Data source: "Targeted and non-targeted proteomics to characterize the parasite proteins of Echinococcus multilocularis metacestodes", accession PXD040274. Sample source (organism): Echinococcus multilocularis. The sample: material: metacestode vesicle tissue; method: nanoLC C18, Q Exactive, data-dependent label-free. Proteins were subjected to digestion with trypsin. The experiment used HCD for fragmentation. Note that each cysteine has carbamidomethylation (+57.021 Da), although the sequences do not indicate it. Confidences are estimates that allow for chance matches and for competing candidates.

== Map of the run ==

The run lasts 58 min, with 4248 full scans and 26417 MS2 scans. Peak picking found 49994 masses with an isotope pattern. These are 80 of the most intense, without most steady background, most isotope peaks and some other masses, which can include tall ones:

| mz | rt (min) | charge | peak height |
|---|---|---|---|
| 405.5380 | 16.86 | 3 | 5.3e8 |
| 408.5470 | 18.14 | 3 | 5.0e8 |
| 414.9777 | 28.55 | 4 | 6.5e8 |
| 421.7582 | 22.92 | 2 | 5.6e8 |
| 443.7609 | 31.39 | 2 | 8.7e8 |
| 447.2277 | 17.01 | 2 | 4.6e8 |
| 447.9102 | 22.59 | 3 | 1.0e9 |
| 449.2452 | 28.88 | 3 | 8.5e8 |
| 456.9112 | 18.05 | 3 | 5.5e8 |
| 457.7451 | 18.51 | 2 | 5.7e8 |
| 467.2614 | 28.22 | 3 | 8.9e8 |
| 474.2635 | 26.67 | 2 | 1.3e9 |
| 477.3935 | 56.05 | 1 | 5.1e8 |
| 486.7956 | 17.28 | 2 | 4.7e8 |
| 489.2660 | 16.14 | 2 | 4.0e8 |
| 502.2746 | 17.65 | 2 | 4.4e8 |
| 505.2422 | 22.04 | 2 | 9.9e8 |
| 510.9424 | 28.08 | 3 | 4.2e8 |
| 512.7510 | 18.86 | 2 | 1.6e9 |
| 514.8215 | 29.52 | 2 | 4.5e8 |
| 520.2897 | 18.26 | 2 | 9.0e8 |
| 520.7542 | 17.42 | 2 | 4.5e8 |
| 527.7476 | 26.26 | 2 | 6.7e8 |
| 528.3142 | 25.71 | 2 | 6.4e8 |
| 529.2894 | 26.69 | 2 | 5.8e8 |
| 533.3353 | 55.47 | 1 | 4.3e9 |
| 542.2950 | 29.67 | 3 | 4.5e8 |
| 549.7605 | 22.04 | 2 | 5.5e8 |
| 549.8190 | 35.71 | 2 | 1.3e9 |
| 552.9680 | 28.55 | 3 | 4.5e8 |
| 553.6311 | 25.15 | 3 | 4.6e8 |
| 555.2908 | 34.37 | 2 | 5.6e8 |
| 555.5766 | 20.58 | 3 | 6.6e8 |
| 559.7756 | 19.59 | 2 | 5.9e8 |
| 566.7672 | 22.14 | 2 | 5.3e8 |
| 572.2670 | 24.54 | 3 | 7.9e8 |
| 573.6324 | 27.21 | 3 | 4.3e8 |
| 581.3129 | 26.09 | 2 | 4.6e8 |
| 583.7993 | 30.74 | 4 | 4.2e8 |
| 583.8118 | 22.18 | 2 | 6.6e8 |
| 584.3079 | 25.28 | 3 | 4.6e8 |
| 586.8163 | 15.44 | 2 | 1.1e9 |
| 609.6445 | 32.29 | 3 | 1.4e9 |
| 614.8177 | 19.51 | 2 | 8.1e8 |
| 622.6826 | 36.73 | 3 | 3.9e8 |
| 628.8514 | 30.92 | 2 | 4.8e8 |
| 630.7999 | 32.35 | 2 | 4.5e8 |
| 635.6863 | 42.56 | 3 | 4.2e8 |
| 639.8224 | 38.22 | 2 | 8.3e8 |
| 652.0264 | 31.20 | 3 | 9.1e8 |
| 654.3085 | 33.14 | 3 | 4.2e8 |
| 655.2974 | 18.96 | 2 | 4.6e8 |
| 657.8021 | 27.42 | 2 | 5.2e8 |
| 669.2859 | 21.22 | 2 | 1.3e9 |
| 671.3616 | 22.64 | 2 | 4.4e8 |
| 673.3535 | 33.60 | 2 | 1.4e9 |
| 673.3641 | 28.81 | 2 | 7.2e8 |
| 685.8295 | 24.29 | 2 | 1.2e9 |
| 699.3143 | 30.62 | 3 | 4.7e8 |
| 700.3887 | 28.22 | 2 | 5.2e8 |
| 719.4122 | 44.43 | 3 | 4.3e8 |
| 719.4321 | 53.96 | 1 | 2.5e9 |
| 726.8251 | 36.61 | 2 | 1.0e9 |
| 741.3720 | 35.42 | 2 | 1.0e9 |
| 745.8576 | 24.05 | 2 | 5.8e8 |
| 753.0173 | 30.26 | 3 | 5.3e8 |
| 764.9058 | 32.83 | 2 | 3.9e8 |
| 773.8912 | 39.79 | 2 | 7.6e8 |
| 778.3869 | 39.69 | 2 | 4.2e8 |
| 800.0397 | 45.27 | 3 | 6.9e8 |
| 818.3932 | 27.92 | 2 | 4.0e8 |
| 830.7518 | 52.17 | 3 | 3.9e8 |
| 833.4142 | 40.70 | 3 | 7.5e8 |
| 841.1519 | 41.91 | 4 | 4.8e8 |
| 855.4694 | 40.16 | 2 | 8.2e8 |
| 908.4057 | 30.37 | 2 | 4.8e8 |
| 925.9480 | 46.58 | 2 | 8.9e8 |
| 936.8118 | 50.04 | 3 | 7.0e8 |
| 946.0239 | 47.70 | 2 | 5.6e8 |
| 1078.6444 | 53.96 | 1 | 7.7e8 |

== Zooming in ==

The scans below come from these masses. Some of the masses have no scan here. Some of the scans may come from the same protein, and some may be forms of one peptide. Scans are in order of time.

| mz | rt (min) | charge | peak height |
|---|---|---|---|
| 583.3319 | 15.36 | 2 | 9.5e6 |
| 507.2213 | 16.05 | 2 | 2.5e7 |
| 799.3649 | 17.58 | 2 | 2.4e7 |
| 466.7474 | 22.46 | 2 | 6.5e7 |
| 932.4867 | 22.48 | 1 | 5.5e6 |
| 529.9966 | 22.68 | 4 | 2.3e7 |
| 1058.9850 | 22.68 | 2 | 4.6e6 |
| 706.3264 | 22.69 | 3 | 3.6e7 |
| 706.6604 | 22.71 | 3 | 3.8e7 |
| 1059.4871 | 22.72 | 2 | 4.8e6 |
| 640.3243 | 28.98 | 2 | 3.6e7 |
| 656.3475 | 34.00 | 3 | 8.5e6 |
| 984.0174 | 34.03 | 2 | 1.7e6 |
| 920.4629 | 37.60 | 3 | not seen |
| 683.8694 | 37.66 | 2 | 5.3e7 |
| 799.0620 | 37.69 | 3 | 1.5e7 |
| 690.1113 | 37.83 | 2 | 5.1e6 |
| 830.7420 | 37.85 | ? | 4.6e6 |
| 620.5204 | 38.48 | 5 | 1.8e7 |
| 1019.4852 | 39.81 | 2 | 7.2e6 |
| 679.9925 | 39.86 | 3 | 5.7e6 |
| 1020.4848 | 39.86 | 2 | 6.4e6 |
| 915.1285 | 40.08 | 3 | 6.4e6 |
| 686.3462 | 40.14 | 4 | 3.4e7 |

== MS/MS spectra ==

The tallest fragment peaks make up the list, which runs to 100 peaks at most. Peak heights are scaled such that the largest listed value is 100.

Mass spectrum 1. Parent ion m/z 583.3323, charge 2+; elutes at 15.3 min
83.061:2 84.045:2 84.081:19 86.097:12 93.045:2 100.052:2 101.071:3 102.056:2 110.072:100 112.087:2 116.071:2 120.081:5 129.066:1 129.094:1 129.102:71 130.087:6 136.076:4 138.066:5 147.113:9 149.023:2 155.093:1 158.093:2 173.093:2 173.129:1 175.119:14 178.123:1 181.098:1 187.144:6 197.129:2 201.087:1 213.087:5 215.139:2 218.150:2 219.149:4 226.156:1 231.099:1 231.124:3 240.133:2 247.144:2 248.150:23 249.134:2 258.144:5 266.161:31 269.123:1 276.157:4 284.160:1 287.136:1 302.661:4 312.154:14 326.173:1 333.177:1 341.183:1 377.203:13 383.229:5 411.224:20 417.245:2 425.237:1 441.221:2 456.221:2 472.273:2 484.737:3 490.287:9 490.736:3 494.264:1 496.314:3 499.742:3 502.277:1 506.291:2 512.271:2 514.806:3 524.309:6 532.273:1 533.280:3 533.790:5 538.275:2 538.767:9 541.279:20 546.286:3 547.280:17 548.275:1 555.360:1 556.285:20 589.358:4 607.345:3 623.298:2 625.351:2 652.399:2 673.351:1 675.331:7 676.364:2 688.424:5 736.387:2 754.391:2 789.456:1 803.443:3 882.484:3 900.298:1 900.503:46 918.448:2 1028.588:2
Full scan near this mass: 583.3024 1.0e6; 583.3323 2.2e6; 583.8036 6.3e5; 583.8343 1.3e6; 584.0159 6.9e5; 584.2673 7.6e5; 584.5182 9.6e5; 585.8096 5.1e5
Peak identities: 84.045 immonium E-H2O; 84.081 immonium K-NH3; 86.097 immonium L/I; 102.056 immonium E; 110.072 immonium H; 129.102 y1-H2O; 130.087 y1-NH3; 147.113 y1; 187.144 int. IT-CO; 197.129 int. IT-H2O; 213.087 int. PD; 215.139 int. IT; 226.156 int. KP; 231.099 int. TE; 248.150 b2-H2O; 249.134 b2-NH3; 258.144 y2-H2O; 266.161 b2; 276.157 y2; 312.154 int. PDV; 341.183 int. KPD; 377.203 y3; 411.224 int. PDVV; 472.273 y4-H2O; 490.287 y4; 506.291 y9-NH3++; 514.806 y9++; 524.309 int. PDVVI; 589.358 y5; 625.351 int. PDVVIT; 688.424 y6; 789.456 b7; 803.443 y7; 882.484 y8-H2O; 900.503 y8; 1028.588 y9
Putative peptide: HKPDVVITEK
Confidence: 0.99

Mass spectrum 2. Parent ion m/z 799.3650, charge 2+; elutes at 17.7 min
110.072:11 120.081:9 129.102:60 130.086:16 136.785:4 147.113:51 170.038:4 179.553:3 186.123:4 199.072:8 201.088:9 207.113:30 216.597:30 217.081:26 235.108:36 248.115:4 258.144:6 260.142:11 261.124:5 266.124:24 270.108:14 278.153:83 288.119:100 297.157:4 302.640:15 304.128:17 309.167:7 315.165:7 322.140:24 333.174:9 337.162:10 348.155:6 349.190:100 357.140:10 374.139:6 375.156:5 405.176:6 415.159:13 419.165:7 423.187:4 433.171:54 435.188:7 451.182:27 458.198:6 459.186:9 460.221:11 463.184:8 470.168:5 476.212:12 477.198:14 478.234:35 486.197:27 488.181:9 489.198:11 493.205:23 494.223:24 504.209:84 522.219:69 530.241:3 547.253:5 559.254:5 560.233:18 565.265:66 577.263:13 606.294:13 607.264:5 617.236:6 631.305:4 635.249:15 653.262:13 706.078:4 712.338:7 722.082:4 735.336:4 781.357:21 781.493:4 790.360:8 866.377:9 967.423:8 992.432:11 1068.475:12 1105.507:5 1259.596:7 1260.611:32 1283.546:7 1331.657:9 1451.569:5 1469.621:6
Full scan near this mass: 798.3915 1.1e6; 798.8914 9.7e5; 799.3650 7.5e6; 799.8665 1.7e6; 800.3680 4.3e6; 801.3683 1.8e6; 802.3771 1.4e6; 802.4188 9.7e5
Peak identities: 129.102 y1-H2O; 130.086 y1-NH3; 147.113 y1; 186.123 b2; 258.144 y2-H2O; 297.157 b3-H2O; 315.165 b3; 333.174 y3; 423.187 b8-H2O++; 493.205 y4; 606.294 y5; 631.305 b6; 735.336 y6; 790.360 precursor-H2O++; 866.377 y7; 967.423 y8; 992.432 b9; 1068.475 y9; 1105.507 b10; 1283.546 y11; 1469.621 y13
Putative peptide: KGESQTTMEICGEK
Confidence: 0.90

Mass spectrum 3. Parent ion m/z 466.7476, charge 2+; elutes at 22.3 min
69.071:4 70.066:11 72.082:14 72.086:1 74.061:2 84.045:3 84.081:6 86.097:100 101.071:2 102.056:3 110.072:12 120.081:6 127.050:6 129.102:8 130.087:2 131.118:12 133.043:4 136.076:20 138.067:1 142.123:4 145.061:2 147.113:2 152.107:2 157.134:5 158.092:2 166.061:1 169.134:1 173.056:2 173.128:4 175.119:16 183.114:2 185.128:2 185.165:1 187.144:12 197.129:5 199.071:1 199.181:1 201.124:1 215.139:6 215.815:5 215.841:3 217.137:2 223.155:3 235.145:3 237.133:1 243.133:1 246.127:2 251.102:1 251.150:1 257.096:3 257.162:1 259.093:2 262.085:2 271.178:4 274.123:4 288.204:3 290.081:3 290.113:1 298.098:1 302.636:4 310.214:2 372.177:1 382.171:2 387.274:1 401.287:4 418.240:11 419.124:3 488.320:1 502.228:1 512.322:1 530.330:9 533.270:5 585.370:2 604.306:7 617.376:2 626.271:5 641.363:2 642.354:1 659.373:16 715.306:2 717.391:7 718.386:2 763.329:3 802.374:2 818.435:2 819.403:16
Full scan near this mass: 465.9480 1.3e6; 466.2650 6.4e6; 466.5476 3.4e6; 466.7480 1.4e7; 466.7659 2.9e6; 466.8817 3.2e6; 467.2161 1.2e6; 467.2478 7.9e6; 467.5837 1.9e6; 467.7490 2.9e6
Peak identities: 84.045 immonium E-H2O; 86.097 immonium L/I; 102.056 immonium E; 133.043 immonium C(cam); 158.092 y1-NH3; 175.119 y1; 246.127 a2; 271.178 y2-NH3; 274.123 b2; 288.204 y2; 372.177 int. EEI; 401.287 y3; 419.124 int. CEE; 512.322 y4-H2O; 530.330 y4; 641.363 y5-H2O; 659.373 y5; 802.374 y6-NH3; 819.403 y6
Putative peptide: ICEEIIR
Confidence: 0.99

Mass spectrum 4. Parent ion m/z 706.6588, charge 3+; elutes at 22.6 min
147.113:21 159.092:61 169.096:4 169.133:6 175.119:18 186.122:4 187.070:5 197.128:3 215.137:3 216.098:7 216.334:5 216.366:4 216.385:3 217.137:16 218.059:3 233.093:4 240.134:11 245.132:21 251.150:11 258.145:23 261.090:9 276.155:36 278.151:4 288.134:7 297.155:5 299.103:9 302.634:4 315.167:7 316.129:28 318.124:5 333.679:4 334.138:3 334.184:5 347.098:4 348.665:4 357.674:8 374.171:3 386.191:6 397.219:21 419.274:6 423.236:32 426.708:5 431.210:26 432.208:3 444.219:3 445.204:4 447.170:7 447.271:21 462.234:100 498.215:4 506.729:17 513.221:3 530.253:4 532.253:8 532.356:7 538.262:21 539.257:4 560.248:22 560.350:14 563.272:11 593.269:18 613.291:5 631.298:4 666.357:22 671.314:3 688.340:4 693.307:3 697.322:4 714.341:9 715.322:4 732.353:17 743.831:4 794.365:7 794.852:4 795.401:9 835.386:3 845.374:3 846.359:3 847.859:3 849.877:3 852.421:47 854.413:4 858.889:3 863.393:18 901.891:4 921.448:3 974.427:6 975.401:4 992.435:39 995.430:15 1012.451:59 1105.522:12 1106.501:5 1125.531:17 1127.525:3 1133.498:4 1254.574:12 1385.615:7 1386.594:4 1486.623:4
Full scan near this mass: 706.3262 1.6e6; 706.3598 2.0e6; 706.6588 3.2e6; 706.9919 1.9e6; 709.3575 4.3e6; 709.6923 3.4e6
Peak identities: 169.096 b2-NH3; 175.119 y1; 186.122 b2; 187.070 int. GE; 216.098 int. SQ; 218.059 int. CG; 233.093 int. TM; 240.134 int. EK-H2O; 258.145 int. EK; 261.090 int. ME; 297.155 b3-H2O; 315.167 b3; 333.679 y5++; 334.184 y5++ isotope; 357.674 b7-H2O++; 423.236 y3; 426.708 y7++; 432.208 b8++; 498.215 y8-NH3++; 506.729 y8++; 513.221 b5-NH3; 530.253 b5; 538.262 y4; 563.272 y9++; 613.291 b6-H2O; 631.298 b6; 666.357 y5; 693.307 y11++; 714.341 b7-H2O; 715.322 b7-NH3; 732.353 b7; 743.831 y12++; 794.365 y13++; 795.401 y6; 835.386 y7-NH3; 845.374 b8-H2O; 846.359 b8-NH3; 847.859 b15++; 849.877 y14-NH3++; 852.421 y7; 863.393 b8; 901.891 y15++; 974.427 b9-H2O; 975.401 b9-NH3; 992.435 b9; 995.430 y8-NH3; 1012.451 y8; 1105.522 b10; 1125.531 y9; 1254.574 y10; 1385.615 y11
Putative peptide: KGESQTTMEICGEKDFTR with an M+1 precursor
Confidence: 0.99

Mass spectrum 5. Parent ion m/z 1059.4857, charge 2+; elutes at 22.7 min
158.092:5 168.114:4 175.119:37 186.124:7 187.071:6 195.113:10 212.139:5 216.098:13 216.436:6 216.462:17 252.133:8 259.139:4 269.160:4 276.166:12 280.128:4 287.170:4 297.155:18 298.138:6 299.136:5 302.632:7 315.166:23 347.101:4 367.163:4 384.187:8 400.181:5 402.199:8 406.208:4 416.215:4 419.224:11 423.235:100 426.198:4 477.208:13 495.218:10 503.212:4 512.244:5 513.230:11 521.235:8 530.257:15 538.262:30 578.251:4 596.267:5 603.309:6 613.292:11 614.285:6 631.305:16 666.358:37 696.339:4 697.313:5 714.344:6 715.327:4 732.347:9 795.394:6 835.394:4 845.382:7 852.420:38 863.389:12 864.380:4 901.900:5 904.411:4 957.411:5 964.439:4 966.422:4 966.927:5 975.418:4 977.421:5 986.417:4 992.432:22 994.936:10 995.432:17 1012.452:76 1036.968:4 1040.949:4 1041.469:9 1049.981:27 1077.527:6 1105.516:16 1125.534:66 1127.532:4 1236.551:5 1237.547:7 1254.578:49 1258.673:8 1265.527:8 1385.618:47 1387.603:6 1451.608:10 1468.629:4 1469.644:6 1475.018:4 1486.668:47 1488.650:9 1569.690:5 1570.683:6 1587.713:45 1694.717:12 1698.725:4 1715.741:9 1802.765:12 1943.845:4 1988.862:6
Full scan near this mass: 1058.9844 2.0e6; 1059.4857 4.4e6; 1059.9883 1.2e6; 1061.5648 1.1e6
Peak identities: 158.092 y1-NH3; 168.114 b2-H2O; 175.119 y1; 186.124 b2; 187.071 int. GE; 216.098 int. SQ; 259.139 y2-NH3; 276.166 y2; 287.170 a3; 297.155 b3-H2O; 298.138 b3-NH3; 315.166 b3; 347.101 int. CGE; 384.187 b4-H2O; 402.199 b4; 406.208 y3-NH3; 423.235 y3; 512.244 b5-H2O; 513.230 b5-NH3; 521.235 y4-NH3; 530.257 b5; 538.262 y4; 603.309 a6; 613.292 b6-H2O; 614.285 b6-NH3; 631.305 b6; 666.358 y5; 714.344 b7-H2O; 715.327 b7-NH3; 732.347 b7; 795.394 y6; 835.394 y7-NH3; 845.382 b8-H2O; 852.420 y7; 863.389 b8; 901.900 y15++; 957.411 y16-H2O++; 964.439 a9; 966.422 y16++; 966.927 y16++ isotope; 975.418 b9-NH3; 986.417 y17-NH3++; 992.432 b9; 994.936 y17++; 995.432 y8-NH3; 1012.452 y8; 1049.981 precursor-H2O++; 1077.527 a10; 1105.516 b10; 1125.534 y9; 1236.551 y10-H2O; 1237.547 y10-NH3; 1254.578 y10; 1385.618 y11; 1451.608 b13; 1469.644 y12-NH3; 1486.668 y12; 1569.690 y13-H2O; 1570.683 y13-NH3; 1587.713 y13; 1694.717 b15; 1698.725 y14-NH3; 1988.862 y17
Putative peptide: KGESQTTMEICGEKDFTR with an M+1 precursor
Confidence: 0.99

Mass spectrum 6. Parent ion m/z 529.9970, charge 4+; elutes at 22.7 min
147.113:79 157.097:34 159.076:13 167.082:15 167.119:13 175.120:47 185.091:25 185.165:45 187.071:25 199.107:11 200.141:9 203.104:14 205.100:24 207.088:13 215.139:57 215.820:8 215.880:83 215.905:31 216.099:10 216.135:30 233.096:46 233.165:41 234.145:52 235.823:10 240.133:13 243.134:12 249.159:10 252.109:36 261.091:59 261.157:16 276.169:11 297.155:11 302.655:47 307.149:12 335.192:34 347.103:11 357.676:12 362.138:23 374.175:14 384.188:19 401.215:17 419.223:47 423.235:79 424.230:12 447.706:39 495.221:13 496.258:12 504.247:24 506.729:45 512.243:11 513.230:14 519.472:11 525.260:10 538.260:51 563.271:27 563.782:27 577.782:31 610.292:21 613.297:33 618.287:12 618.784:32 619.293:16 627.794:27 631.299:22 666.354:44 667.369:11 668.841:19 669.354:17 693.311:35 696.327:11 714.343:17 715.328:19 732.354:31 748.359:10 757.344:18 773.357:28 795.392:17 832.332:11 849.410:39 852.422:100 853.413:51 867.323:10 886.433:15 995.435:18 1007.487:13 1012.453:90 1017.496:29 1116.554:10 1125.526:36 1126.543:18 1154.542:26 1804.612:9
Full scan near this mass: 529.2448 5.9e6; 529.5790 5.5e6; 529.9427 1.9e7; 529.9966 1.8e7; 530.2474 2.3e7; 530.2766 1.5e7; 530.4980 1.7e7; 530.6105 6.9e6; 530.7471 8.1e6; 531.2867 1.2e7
Compared with scan 2, this peptide measures about 519.24 Da heavier. Shared peaks include that scan's b6. Moved by the same mass: scan 2's y1 to 666.354 (y5 here), y3 to 852.422 (y7 here), y4 to 1012.453 (y8 here), y5 to 1125.526 (y9 here).
Peak identities: 175.120 y1; 276.169 y2; 297.155 b3-H2O; 307.149 b6-H2O++; 347.103 int. CGE; 357.676 b7-H2O++; 362.138 int. TME; 374.175 int. MEI; 384.188 b4-H2O; 423.235 y3; 506.729 y8++; 512.243 b5-H2O; 513.230 b5-NH3; 538.260 y4; 563.271 y9++; 613.297 b6-H2O; 618.784 y10-H2O++; 627.794 y10++; 631.299 b6; 666.354 y5; 693.311 y11++; 714.343 b7-H2O; 715.328 b7-NH3; 732.354 b7; 795.392 y6; 852.422 y7; 995.435 y8-NH3; 1012.453 y8; 1125.526 y9
Putative peptide: KGESQTTMEICGEKDFTR
Confidence: 0.99

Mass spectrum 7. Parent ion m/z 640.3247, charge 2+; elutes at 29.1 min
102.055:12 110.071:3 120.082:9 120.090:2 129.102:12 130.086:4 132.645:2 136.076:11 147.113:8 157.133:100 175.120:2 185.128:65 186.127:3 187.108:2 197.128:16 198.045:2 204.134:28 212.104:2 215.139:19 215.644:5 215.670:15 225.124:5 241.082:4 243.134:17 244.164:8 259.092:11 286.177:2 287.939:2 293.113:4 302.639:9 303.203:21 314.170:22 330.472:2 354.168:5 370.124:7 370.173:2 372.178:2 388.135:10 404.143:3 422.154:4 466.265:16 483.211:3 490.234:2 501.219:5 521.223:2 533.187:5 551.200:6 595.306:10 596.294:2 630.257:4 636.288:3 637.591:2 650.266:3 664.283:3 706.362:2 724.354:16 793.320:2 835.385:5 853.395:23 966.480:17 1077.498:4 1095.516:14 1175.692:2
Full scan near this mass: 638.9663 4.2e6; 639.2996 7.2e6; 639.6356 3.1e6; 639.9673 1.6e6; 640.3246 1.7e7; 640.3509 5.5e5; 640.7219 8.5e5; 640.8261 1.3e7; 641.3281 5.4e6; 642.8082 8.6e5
Peak identities: 102.055 immonium E; 129.102 y1-H2O; 130.086 y1-NH3; 136.076 immonium Y; 147.113 y1; 157.133 a2; 185.128 b2; 187.108 y2-NH3; 204.134 y2; 215.139 int. LE-CO; 225.124 int. LE-H2O; 241.082 int. EE-H2O; 243.134 int. LE; 259.092 int. EE; 286.177 a3; 293.113 int. EY; 303.203 y3; 314.170 b3; 354.168 y6-NH3++; 370.124 int. EEE-H2O; 372.178 int. EIE; 388.135 int. EEE; 404.143 int. EEY-H2O; 422.154 int. EEY; 466.265 y4; 501.219 int. EIEE; 521.223 int. EEYV; 551.200 int. EEEY; 595.306 y5; 596.294 y10-NH3++; 724.354 y6; 835.385 y7-H2O; 853.395 y7; 966.480 y8; 1077.498 y9-H2O; 1095.516 y9
Putative peptide: ALEIEEEYVGK
Confidence: 0.99

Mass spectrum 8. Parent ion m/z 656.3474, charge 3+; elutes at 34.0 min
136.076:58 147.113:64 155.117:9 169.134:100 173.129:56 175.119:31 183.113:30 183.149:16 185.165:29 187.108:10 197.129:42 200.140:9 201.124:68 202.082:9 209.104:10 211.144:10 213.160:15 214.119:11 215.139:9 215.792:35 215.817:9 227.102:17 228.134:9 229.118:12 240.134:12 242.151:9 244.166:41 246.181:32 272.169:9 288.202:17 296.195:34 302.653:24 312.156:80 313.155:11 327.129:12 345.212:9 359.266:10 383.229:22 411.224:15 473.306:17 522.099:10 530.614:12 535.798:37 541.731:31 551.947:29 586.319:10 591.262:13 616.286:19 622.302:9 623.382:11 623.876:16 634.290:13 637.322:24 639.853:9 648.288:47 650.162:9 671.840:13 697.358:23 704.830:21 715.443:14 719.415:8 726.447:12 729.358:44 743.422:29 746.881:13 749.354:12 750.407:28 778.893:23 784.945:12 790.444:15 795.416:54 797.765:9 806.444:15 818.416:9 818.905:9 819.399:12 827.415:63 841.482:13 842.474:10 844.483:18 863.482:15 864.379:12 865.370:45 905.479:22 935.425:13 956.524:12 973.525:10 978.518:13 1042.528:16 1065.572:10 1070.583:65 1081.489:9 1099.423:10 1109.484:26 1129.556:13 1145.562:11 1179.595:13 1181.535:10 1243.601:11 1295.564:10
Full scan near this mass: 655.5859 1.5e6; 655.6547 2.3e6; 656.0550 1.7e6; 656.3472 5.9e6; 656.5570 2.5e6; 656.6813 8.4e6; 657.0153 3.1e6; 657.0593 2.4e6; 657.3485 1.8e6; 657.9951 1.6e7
Peak identities: 147.113 y1; 173.129 a2; 183.113 b2-H2O; 201.124 b2; 246.181 y2; 296.195 b3-H2O; 312.156 int. PVD; 359.266 y3; 411.224 int. PVDV; 473.306 y4; 551.947 y15+++; 622.302 y11++; 671.840 y12++; 697.358 y13-CH4SO++; 719.415 y6; 726.447 y7-CH4SO; 729.358 y13++; 778.893 y14++; 790.444 y7; 795.416 y15-CH4SO++; 818.416 y15-H2O++; 818.905 y15-NH3++; 827.415 y15++; 841.482 y8-CH4SO; 905.479 y8; 1042.528 y9; 1065.572 y10-CH4SO; 1129.556 y10; 1243.601 y11
Putative peptide: LSIPVDVNSHDAM[Oxidation]VNLVK
Confidence: 0.99

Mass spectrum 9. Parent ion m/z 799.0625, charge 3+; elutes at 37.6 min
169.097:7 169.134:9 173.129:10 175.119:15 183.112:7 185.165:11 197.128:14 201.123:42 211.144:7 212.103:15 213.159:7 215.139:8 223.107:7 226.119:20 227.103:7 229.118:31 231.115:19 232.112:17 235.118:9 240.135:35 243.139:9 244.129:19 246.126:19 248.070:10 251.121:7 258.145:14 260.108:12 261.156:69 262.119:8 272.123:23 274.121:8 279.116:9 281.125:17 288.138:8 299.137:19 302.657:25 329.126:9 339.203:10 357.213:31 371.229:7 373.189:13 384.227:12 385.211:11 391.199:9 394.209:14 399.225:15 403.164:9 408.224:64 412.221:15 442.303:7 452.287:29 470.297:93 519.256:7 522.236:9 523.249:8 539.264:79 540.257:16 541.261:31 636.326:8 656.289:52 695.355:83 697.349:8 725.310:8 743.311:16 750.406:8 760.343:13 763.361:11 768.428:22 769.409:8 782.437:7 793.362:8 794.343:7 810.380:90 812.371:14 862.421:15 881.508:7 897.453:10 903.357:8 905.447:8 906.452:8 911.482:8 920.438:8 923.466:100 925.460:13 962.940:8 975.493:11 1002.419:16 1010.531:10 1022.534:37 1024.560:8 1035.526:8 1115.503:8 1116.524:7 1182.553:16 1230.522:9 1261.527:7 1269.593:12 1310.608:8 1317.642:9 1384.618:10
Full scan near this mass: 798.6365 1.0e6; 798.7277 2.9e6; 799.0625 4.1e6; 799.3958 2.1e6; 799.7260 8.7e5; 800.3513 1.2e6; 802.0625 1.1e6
Peak identities: 185.165 int. VL-CO; 201.123 a2; 211.144 int. IP; 212.103 int. PGG; 213.159 int. VL; 229.118 b2; 231.115 int. VM; 232.112 int. CV-CO; 240.135 int. EK-H2O; 244.129 y2-NH3; 248.070 int. SC; 251.121 int. MF-CO; 258.145 int. EK; 260.108 int. CV; 261.156 y2; 262.119 int. FN; 272.123 int. DGV; 279.116 int. MF; 288.138 int. GVM; 299.137 int. PGGS; 339.203 b3-H2O; 357.213 b3; 371.229 int. EKI; 373.189 int. CVL; 385.211 int. VLDG; 391.199 y3-NH3; 403.164 int. DGVM; 408.224 y3; 412.221 int. PGGSI; 442.303 a4; 452.287 b4-H2O; 470.297 b4; 522.236 y4-NH3; 539.264 y4; 541.261 int. PGGSIE; 695.355 y6; 768.428 b8; 810.380 y7; 881.508 b9; 905.447 y8-H2O; 906.452 y8-H2O isotope; 923.466 y8; 962.940 y18++; 1022.534 y9; 1182.553 y10; 1269.593 y11; 1384.618 y12
Putative peptide: VEKIPGGSIEDSCVLDGVMFNK with an M+1 precursor
Confidence: 0.99

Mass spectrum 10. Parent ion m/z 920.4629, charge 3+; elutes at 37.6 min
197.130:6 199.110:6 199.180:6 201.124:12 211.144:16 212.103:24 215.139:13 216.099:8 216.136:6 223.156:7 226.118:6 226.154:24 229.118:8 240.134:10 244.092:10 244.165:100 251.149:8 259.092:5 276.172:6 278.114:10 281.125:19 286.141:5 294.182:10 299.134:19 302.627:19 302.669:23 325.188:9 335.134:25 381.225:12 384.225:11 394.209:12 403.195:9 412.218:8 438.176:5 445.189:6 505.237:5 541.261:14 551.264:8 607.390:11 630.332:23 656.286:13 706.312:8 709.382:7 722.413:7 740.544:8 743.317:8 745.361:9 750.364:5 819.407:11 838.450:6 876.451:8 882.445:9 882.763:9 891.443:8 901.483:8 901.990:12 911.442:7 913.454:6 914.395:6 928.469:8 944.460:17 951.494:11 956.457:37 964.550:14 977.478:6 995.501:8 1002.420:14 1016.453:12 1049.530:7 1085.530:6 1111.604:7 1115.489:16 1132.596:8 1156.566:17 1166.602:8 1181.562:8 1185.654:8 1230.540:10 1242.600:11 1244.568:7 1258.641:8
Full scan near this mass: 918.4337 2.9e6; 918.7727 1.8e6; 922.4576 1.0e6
Peak identities: 211.144 b2; 212.103 int. PGG; 226.154 y2-H2O; 244.165 y2; 286.141 int. LDG; 299.134 int. PGGS; 325.188 b4; 381.225 y3; 384.225 a5; 394.209 b5-H2O; 412.218 b5; 445.189 int. SIED; 505.237 int. FNKD; 541.261 int. PGGSIE; 607.390 y5; 722.413 y6; 951.494 y16++; 964.550 y8; 1016.453 b10; 1111.604 y9; 1115.489 b11; 1258.641 y10
Putative peptide: IPGGSIEDSCVLDGVM[Oxidation]FNKDILHPK with an M+2 precursor
Confidence: 0.99

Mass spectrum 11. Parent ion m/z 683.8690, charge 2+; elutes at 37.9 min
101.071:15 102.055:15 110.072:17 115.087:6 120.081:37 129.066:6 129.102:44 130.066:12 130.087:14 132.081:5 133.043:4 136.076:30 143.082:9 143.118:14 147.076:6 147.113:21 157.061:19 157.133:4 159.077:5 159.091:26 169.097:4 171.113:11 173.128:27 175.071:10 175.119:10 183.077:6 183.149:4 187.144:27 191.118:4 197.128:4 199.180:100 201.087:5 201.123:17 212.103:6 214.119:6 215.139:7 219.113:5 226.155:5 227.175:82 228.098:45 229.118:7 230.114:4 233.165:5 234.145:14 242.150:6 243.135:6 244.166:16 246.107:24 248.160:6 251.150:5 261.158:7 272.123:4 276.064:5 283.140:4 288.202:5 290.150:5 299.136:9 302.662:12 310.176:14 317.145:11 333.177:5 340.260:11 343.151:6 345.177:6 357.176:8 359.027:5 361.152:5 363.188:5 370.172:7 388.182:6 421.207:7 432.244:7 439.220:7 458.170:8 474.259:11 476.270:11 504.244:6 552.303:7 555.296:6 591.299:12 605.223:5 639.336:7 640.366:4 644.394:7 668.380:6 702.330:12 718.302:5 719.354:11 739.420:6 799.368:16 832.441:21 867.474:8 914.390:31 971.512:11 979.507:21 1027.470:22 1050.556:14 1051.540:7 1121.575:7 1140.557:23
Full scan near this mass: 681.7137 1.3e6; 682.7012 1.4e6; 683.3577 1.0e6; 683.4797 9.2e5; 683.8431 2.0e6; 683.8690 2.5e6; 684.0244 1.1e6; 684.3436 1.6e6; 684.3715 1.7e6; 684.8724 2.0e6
Peak identities: 102.055 immonium E; 129.102 y1-H2O; 130.087 y1-NH3; 133.043 immonium C(cam); 136.076 immonium Y; 147.113 y1; 199.180 a2; 227.175 b2; 310.176 y2; 340.260 b3; 361.152 int. CSL; 421.207 y3-H2O; 439.220 y3; 552.303 y4; 639.336 y5; 799.368 y6; 914.390 y7; 1027.470 y8; 1140.557 y9
Putative peptide: ILLLDCSLEYK
Confidence: 0.99
Probably co-isolated: SSAAAFLQDLESK, 2+, precursor 683.85. Ions: 175.071 b2; 234.145 y2; 246.107 b3; 317.145 b4; 363.188 y3; 388.182 b5; 476.270 y4; 591.299 y5; 719.354 y6; 832.441 y7; 979.507 y8

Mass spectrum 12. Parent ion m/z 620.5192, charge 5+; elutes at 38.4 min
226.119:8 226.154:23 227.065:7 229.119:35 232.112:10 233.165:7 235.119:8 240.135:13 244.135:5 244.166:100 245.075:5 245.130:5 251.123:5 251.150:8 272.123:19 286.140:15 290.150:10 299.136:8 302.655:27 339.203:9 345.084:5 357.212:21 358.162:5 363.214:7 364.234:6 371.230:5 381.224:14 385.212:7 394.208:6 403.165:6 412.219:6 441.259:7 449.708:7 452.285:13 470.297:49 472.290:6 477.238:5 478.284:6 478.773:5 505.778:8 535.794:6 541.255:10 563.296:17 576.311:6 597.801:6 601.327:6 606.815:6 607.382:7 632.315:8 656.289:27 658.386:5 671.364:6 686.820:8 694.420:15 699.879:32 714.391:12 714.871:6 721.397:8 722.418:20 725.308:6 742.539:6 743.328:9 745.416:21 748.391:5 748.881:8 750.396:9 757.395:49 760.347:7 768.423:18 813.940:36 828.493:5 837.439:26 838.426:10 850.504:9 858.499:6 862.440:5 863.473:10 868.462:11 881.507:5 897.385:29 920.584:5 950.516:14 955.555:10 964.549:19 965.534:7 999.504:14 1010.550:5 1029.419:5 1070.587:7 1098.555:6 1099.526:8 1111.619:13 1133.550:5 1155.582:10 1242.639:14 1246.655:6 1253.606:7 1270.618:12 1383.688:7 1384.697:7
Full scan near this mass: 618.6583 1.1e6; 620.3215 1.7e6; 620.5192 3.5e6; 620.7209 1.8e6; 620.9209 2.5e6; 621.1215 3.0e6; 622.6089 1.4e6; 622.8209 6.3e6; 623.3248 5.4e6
Peak identities: 226.154 y2-H2O; 227.065 int. ED-H2O; 229.119 b2; 235.119 int. HP; 244.166 y2; 245.075 int. ED; 251.150 int. LH; 272.123 int. DGV; 286.140 int. LDG; 299.136 int. PGGS; 339.203 b3-H2O; 357.212 b3; 358.162 int. IED; 363.214 y3-H2O; 364.234 int. ILH; 371.230 int. EKI; 381.224 y3; 403.165 int. DGVM; 412.219 int. PGGSI; 441.259 b9++; 452.285 b4-H2O; 470.297 b4; 505.778 b10++; 563.296 b11++; 597.801 b12-H2O++; 606.815 b12++; 607.382 y5; 671.364 y11++; 686.820 b13++; 699.879 y12++; 722.418 y6; 748.391 y13-H2O++; 748.881 y13-NH3++; 757.395 y13++; 768.423 b8; 813.940 y14++; 850.504 y7; 863.473 y15++; 881.507 b9; 964.549 y8; 1010.550 b10; 1111.619 y9
Putative peptide: VEKIPGGSIEDSCVLDGVMFNKDILHPK with an M+1 precursor
Confidence: 0.99

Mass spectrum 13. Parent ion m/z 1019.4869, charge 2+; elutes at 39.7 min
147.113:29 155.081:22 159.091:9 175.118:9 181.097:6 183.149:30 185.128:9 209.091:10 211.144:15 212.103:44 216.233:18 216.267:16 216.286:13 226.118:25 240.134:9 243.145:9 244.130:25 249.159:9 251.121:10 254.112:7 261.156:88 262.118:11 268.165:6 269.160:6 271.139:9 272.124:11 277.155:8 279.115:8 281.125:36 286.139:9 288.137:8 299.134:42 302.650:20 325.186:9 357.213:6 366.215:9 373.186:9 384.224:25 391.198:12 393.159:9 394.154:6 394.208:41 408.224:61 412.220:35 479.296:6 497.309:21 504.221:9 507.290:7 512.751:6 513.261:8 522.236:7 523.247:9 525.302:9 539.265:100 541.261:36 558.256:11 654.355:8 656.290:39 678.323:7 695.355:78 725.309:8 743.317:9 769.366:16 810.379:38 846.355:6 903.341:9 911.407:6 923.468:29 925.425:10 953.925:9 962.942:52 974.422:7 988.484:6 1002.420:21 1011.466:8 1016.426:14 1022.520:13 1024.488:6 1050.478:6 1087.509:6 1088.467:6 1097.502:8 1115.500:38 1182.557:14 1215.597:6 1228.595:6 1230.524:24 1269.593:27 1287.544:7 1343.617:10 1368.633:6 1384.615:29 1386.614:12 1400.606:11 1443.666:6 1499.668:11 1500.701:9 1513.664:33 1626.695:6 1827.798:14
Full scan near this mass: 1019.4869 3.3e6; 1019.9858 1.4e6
Peak identities: 147.113 y1; 155.081 int. PG; 183.149 a2; 211.144 b2; 212.103 int. PGG; 243.145 y2-H2O; 244.130 y2-NH3; 251.121 int. MF-CO; 261.156 y2; 262.118 int. FN; 268.165 b3; 272.124 int. DGV; 279.115 int. MF; 286.139 int. LDG; 288.137 int. GVM; 299.134 int. PGGS; 325.186 b4; 384.224 a5; 391.198 y3-NH3; 393.159 int. MFN; 394.208 b5-H2O; 408.224 y3; 412.220 b5; 497.309 a6; 507.290 b6-H2O; 522.236 y4-NH3; 525.302 b6; 539.265 y4; 541.261 int. PGGSIE; 654.355 b7; 678.323 y6-NH3; 695.355 y6; 769.366 b8; 810.379 y7; 923.468 y8; 953.925 y18-H2O++; 962.942 y18++; 1016.426 b10; 1022.520 y9; 1087.509 a11; 1097.502 b11-H2O; 1115.500 b11; 1182.557 y10; 1228.595 b12; 1269.593 y11; 1343.617 b13; 1384.615 y12; 1513.664 y13; 1827.798 y17
Putative peptide: IPGGSIEDSCVLDGVMFNK
Confidence: 0.99

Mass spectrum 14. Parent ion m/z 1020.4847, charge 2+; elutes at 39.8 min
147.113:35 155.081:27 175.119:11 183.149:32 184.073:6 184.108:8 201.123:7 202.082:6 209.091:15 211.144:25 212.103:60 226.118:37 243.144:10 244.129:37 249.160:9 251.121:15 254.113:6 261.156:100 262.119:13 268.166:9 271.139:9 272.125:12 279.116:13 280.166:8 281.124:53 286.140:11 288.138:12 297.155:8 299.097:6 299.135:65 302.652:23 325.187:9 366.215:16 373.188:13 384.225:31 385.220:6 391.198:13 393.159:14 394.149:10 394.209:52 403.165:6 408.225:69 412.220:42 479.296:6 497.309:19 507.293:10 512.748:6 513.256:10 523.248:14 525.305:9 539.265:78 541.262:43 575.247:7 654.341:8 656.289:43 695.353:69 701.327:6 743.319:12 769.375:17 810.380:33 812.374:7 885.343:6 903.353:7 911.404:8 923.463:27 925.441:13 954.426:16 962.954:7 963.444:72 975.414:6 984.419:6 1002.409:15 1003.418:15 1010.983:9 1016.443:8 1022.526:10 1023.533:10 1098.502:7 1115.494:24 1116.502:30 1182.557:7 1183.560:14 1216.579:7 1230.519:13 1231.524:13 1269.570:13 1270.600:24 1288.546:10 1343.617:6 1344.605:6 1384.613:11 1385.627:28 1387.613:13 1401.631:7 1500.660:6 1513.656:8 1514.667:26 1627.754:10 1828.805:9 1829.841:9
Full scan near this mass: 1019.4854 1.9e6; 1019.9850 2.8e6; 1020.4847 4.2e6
Peak identities: 147.113 y1; 155.081 int. PG; 183.149 a2; 184.073 int. GGS-H2O; 201.123 int. SI; 202.082 int. GGS; 211.144 b2; 212.103 int. PGG; 243.144 y2-H2O; 244.129 y2-NH3; 251.121 int. MF-CO; 261.156 y2; 262.119 int. FN; 268.166 b3; 272.125 int. DGV; 279.116 int. MF; 286.140 int. LDG; 288.138 int. GVM; 299.135 int. PGGS; 325.187 b4; 373.188 int. CVL; 384.225 a5; 391.198 y3-NH3; 393.159 int. MFN; 394.209 b5-H2O; 403.165 int. DGVM; 408.225 y3; 412.220 b5; 497.309 a6; 507.293 b6-H2O; 525.305 b6; 539.265 y4; 541.262 int. PGGSIE; 654.341 b7; 695.353 y6; 769.375 b8; 810.380 y7; 923.463 y8; 954.426 y18-NH3++; 962.954 y18++; 1010.983 precursor-NH3++; 1016.443 b10; 1022.526 y9; 1023.533 y9 isotope; 1115.494 b11; 1116.502 b11 isotope; 1182.557 y10; 1183.560 y10 isotope; 1343.617 b13; 1384.613 y12; 1385.627 y12 isotope; 1513.656 y13; 1514.667 y13 isotope
Putative peptide: IPGGSIEDSCVLDGVMFNK with an M+2 precursor
Confidence: 0.99

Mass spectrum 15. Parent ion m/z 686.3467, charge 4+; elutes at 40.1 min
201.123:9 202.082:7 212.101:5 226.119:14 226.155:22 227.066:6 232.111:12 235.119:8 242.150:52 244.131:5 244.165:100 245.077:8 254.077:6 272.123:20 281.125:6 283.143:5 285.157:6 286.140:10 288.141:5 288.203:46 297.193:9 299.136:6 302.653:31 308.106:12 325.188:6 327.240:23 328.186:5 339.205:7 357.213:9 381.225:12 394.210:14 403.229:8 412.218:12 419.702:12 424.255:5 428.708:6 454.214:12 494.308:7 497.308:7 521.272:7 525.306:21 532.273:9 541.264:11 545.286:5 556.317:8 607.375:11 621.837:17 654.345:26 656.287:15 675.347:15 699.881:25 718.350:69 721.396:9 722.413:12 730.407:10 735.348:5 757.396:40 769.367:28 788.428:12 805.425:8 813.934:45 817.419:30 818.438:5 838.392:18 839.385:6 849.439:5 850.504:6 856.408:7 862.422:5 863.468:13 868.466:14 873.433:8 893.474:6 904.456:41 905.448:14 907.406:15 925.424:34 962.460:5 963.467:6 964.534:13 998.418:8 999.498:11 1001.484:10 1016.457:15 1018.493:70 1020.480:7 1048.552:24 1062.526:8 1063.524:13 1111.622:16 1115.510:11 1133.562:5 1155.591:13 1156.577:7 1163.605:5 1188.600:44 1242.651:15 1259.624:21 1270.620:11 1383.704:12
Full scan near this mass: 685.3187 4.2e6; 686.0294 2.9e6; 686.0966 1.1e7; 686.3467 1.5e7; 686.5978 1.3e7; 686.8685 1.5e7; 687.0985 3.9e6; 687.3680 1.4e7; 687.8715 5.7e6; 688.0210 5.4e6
Peak identities: 202.082 int. GGS; 212.101 int. PGG; 226.155 y2-H2O; 244.165 y2; 272.123 int. DGV; 286.140 int. LDG; 297.193 a4; 299.136 int. PGGS; 325.188 b4; 328.186 int. VLD; 357.213 int. KDI; 381.225 y3; 394.210 b5-H2O; 412.218 b5; 494.308 y4; 497.308 a6; 525.306 b6; 541.264 int. PGGSIE; 556.317 y9++; 621.837 y10++; 654.345 b7; 699.881 y12++; 722.413 y6; 757.396 y13++; 769.367 b8; 805.425 y14-NH3++; 813.934 y14++; 838.392 b9-H2O; 850.504 y7; 856.408 b9; 863.468 y15++; 998.418 b10-H2O; 1001.484 b19-H2O++; 1111.622 y9; 1115.510 b11; 1156.577 y20-H2O++; 1242.651 y10
Putative peptide: IPGGSIEDSCVLDGVMFNKDILHPK with an M+1 precursor
Confidence: 0.99

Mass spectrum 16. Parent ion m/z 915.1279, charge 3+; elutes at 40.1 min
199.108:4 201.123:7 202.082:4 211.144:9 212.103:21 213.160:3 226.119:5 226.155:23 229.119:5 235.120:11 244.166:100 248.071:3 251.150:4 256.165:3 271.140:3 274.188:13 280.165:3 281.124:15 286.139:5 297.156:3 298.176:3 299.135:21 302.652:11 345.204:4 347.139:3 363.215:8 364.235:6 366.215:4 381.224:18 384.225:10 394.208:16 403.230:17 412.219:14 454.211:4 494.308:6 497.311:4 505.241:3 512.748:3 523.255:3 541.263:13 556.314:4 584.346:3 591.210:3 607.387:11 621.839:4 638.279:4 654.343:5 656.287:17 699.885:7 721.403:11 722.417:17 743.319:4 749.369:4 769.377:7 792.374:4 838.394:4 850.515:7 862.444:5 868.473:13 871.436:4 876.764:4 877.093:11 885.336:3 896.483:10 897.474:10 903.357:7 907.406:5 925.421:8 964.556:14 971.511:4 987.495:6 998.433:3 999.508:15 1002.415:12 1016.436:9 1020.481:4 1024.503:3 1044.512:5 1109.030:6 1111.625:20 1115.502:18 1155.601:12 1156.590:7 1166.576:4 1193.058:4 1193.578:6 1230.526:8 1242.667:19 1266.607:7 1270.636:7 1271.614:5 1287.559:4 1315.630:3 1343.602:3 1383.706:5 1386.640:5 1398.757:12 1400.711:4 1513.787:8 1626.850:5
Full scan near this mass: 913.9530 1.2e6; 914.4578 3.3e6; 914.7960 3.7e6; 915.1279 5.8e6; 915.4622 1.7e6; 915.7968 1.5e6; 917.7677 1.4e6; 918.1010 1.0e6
Peak identities: 201.123 int. SI; 202.082 int. GGS; 211.144 b2; 212.103 int. PGG; 213.160 int. VL; 226.155 y2-H2O; 229.119 int. LD; 235.120 int. HP; 244.166 y2; 248.071 int. SC; 251.150 int. LH; 286.139 int. LDG; 299.135 int. PGGS; 347.139 int. SCV; 363.215 y3-H2O; 364.235 int. ILH; 381.224 y3; 384.225 a5; 394.208 b5-H2O; 412.219 b5; 494.308 y4; 505.241 int. FNKD; 541.263 int. PGGSIE; 556.314 y9++; 607.387 y5; 621.839 y10++; 654.343 b7; 699.885 y12++; 722.417 y6; 769.377 b8; 838.394 b9-H2O; 850.515 y7; 876.764 y24+++; 877.093 y24+++ isotope; 964.556 y8; 998.433 b10-H2O; 1016.436 b10; 1044.512 y18++; 1109.030 y19++; 1111.625 y9; 1115.502 b11; 1242.667 y10; 1343.602 b13; 1398.757 y12; 1513.787 y13; 1626.850 y14
Putative peptide: IPGGSIEDSCVLDGVMFNKDILHPK with an M+2 precursor
Confidence: 0.99

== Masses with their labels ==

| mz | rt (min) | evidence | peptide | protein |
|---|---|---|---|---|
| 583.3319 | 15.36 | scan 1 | HKPDVVITEK | T-complex protein 1 subunit gamma (A0A068YCU0) |
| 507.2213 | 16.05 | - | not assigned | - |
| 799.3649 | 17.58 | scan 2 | KGESQTTMEICGEK | T-complex protein 1 subunit gamma (A0A068YCU0) |
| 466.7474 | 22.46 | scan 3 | ICEEIIR | T-complex protein 1 subunit gamma (A0A068YCU0) |
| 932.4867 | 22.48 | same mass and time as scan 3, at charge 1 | ICEEIIR | T-complex protein 1 subunit gamma (A0A068YCU0) |
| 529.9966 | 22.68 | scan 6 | KGESQTTMEICGEKDFTR | T-complex protein 1 subunit gamma (A0A068YCU0) |
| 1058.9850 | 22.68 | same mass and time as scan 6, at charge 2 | KGESQTTMEICGEKDFTR | T-complex protein 1 subunit gamma (A0A068YCU0) |
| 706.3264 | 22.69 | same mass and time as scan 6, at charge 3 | KGESQTTMEICGEKDFTR | T-complex protein 1 subunit gamma (A0A068YCU0) |
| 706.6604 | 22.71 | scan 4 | KGESQTTMEICGEKDFTR with an M+1 precursor | T-complex protein 1 subunit gamma (A0A068YCU0) |
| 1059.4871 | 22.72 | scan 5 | KGESQTTMEICGEKDFTR with an M+1 precursor | T-complex protein 1 subunit gamma (A0A068YCU0) |
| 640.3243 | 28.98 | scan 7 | ALEIEEEYVGK | T-complex protein 1 subunit gamma (A0A068YCU0) |
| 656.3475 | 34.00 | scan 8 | LSIPVDVNSHDAM[Oxidation]VNLVK | T-complex protein 1 subunit gamma (A0A068YCU0) |
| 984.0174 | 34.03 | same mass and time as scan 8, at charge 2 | LSIPVDVNSHDAM[Oxidation]VNLVK | T-complex protein 1 subunit gamma (A0A068YCU0) |
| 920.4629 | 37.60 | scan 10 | IPGGSIEDSCVLDGVM[Oxidation]FNKDILHPK with an M+2 precursor | T-complex protein 1 subunit gamma (A0A068YCU0) |
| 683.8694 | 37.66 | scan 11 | ILLLDCSLEYK | T-complex protein 1 subunit gamma (A0A068YCU0) |
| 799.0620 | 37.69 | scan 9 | VEKIPGGSIEDSCVLDGVMFNK with an M+1 precursor | T-complex protein 1 subunit gamma (A0A068YCU0) |
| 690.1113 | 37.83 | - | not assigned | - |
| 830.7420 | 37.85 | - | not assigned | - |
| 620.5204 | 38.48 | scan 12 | VEKIPGGSIEDSCVLDGVMFNKDILHPK with an M+1 precursor | T-complex protein 1 subunit gamma (A0A068YCU0) |
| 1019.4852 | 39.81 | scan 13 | IPGGSIEDSCVLDGVMFNK | T-complex protein 1 subunit gamma (A0A068YCU0) |
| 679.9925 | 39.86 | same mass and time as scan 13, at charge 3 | IPGGSIEDSCVLDGVMFNK | T-complex protein 1 subunit gamma (A0A068YCU0) |
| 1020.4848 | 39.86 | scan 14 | IPGGSIEDSCVLDGVMFNK with an M+2 precursor | T-complex protein 1 subunit gamma (A0A068YCU0) |
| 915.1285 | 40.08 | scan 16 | IPGGSIEDSCVLDGVMFNKDILHPK with an M+2 precursor | T-complex protein 1 subunit gamma (A0A068YCU0) |
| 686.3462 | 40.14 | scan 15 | IPGGSIEDSCVLDGVMFNKDILHPK with an M+1 precursor | T-complex protein 1 subunit gamma (A0A068YCU0) |

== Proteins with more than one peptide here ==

- Scans 1, 2, 3, 4, 5, 6, 7, 8, 9, 10, 11, 12, 13, 14, 15 and 16: 11 peptides of T-complex protein 1 subunit gamma (EmuJ_000872100, A0A068YCU0). These scans cover residues 140-157, 201-228 and 238-294 of its 539 residues.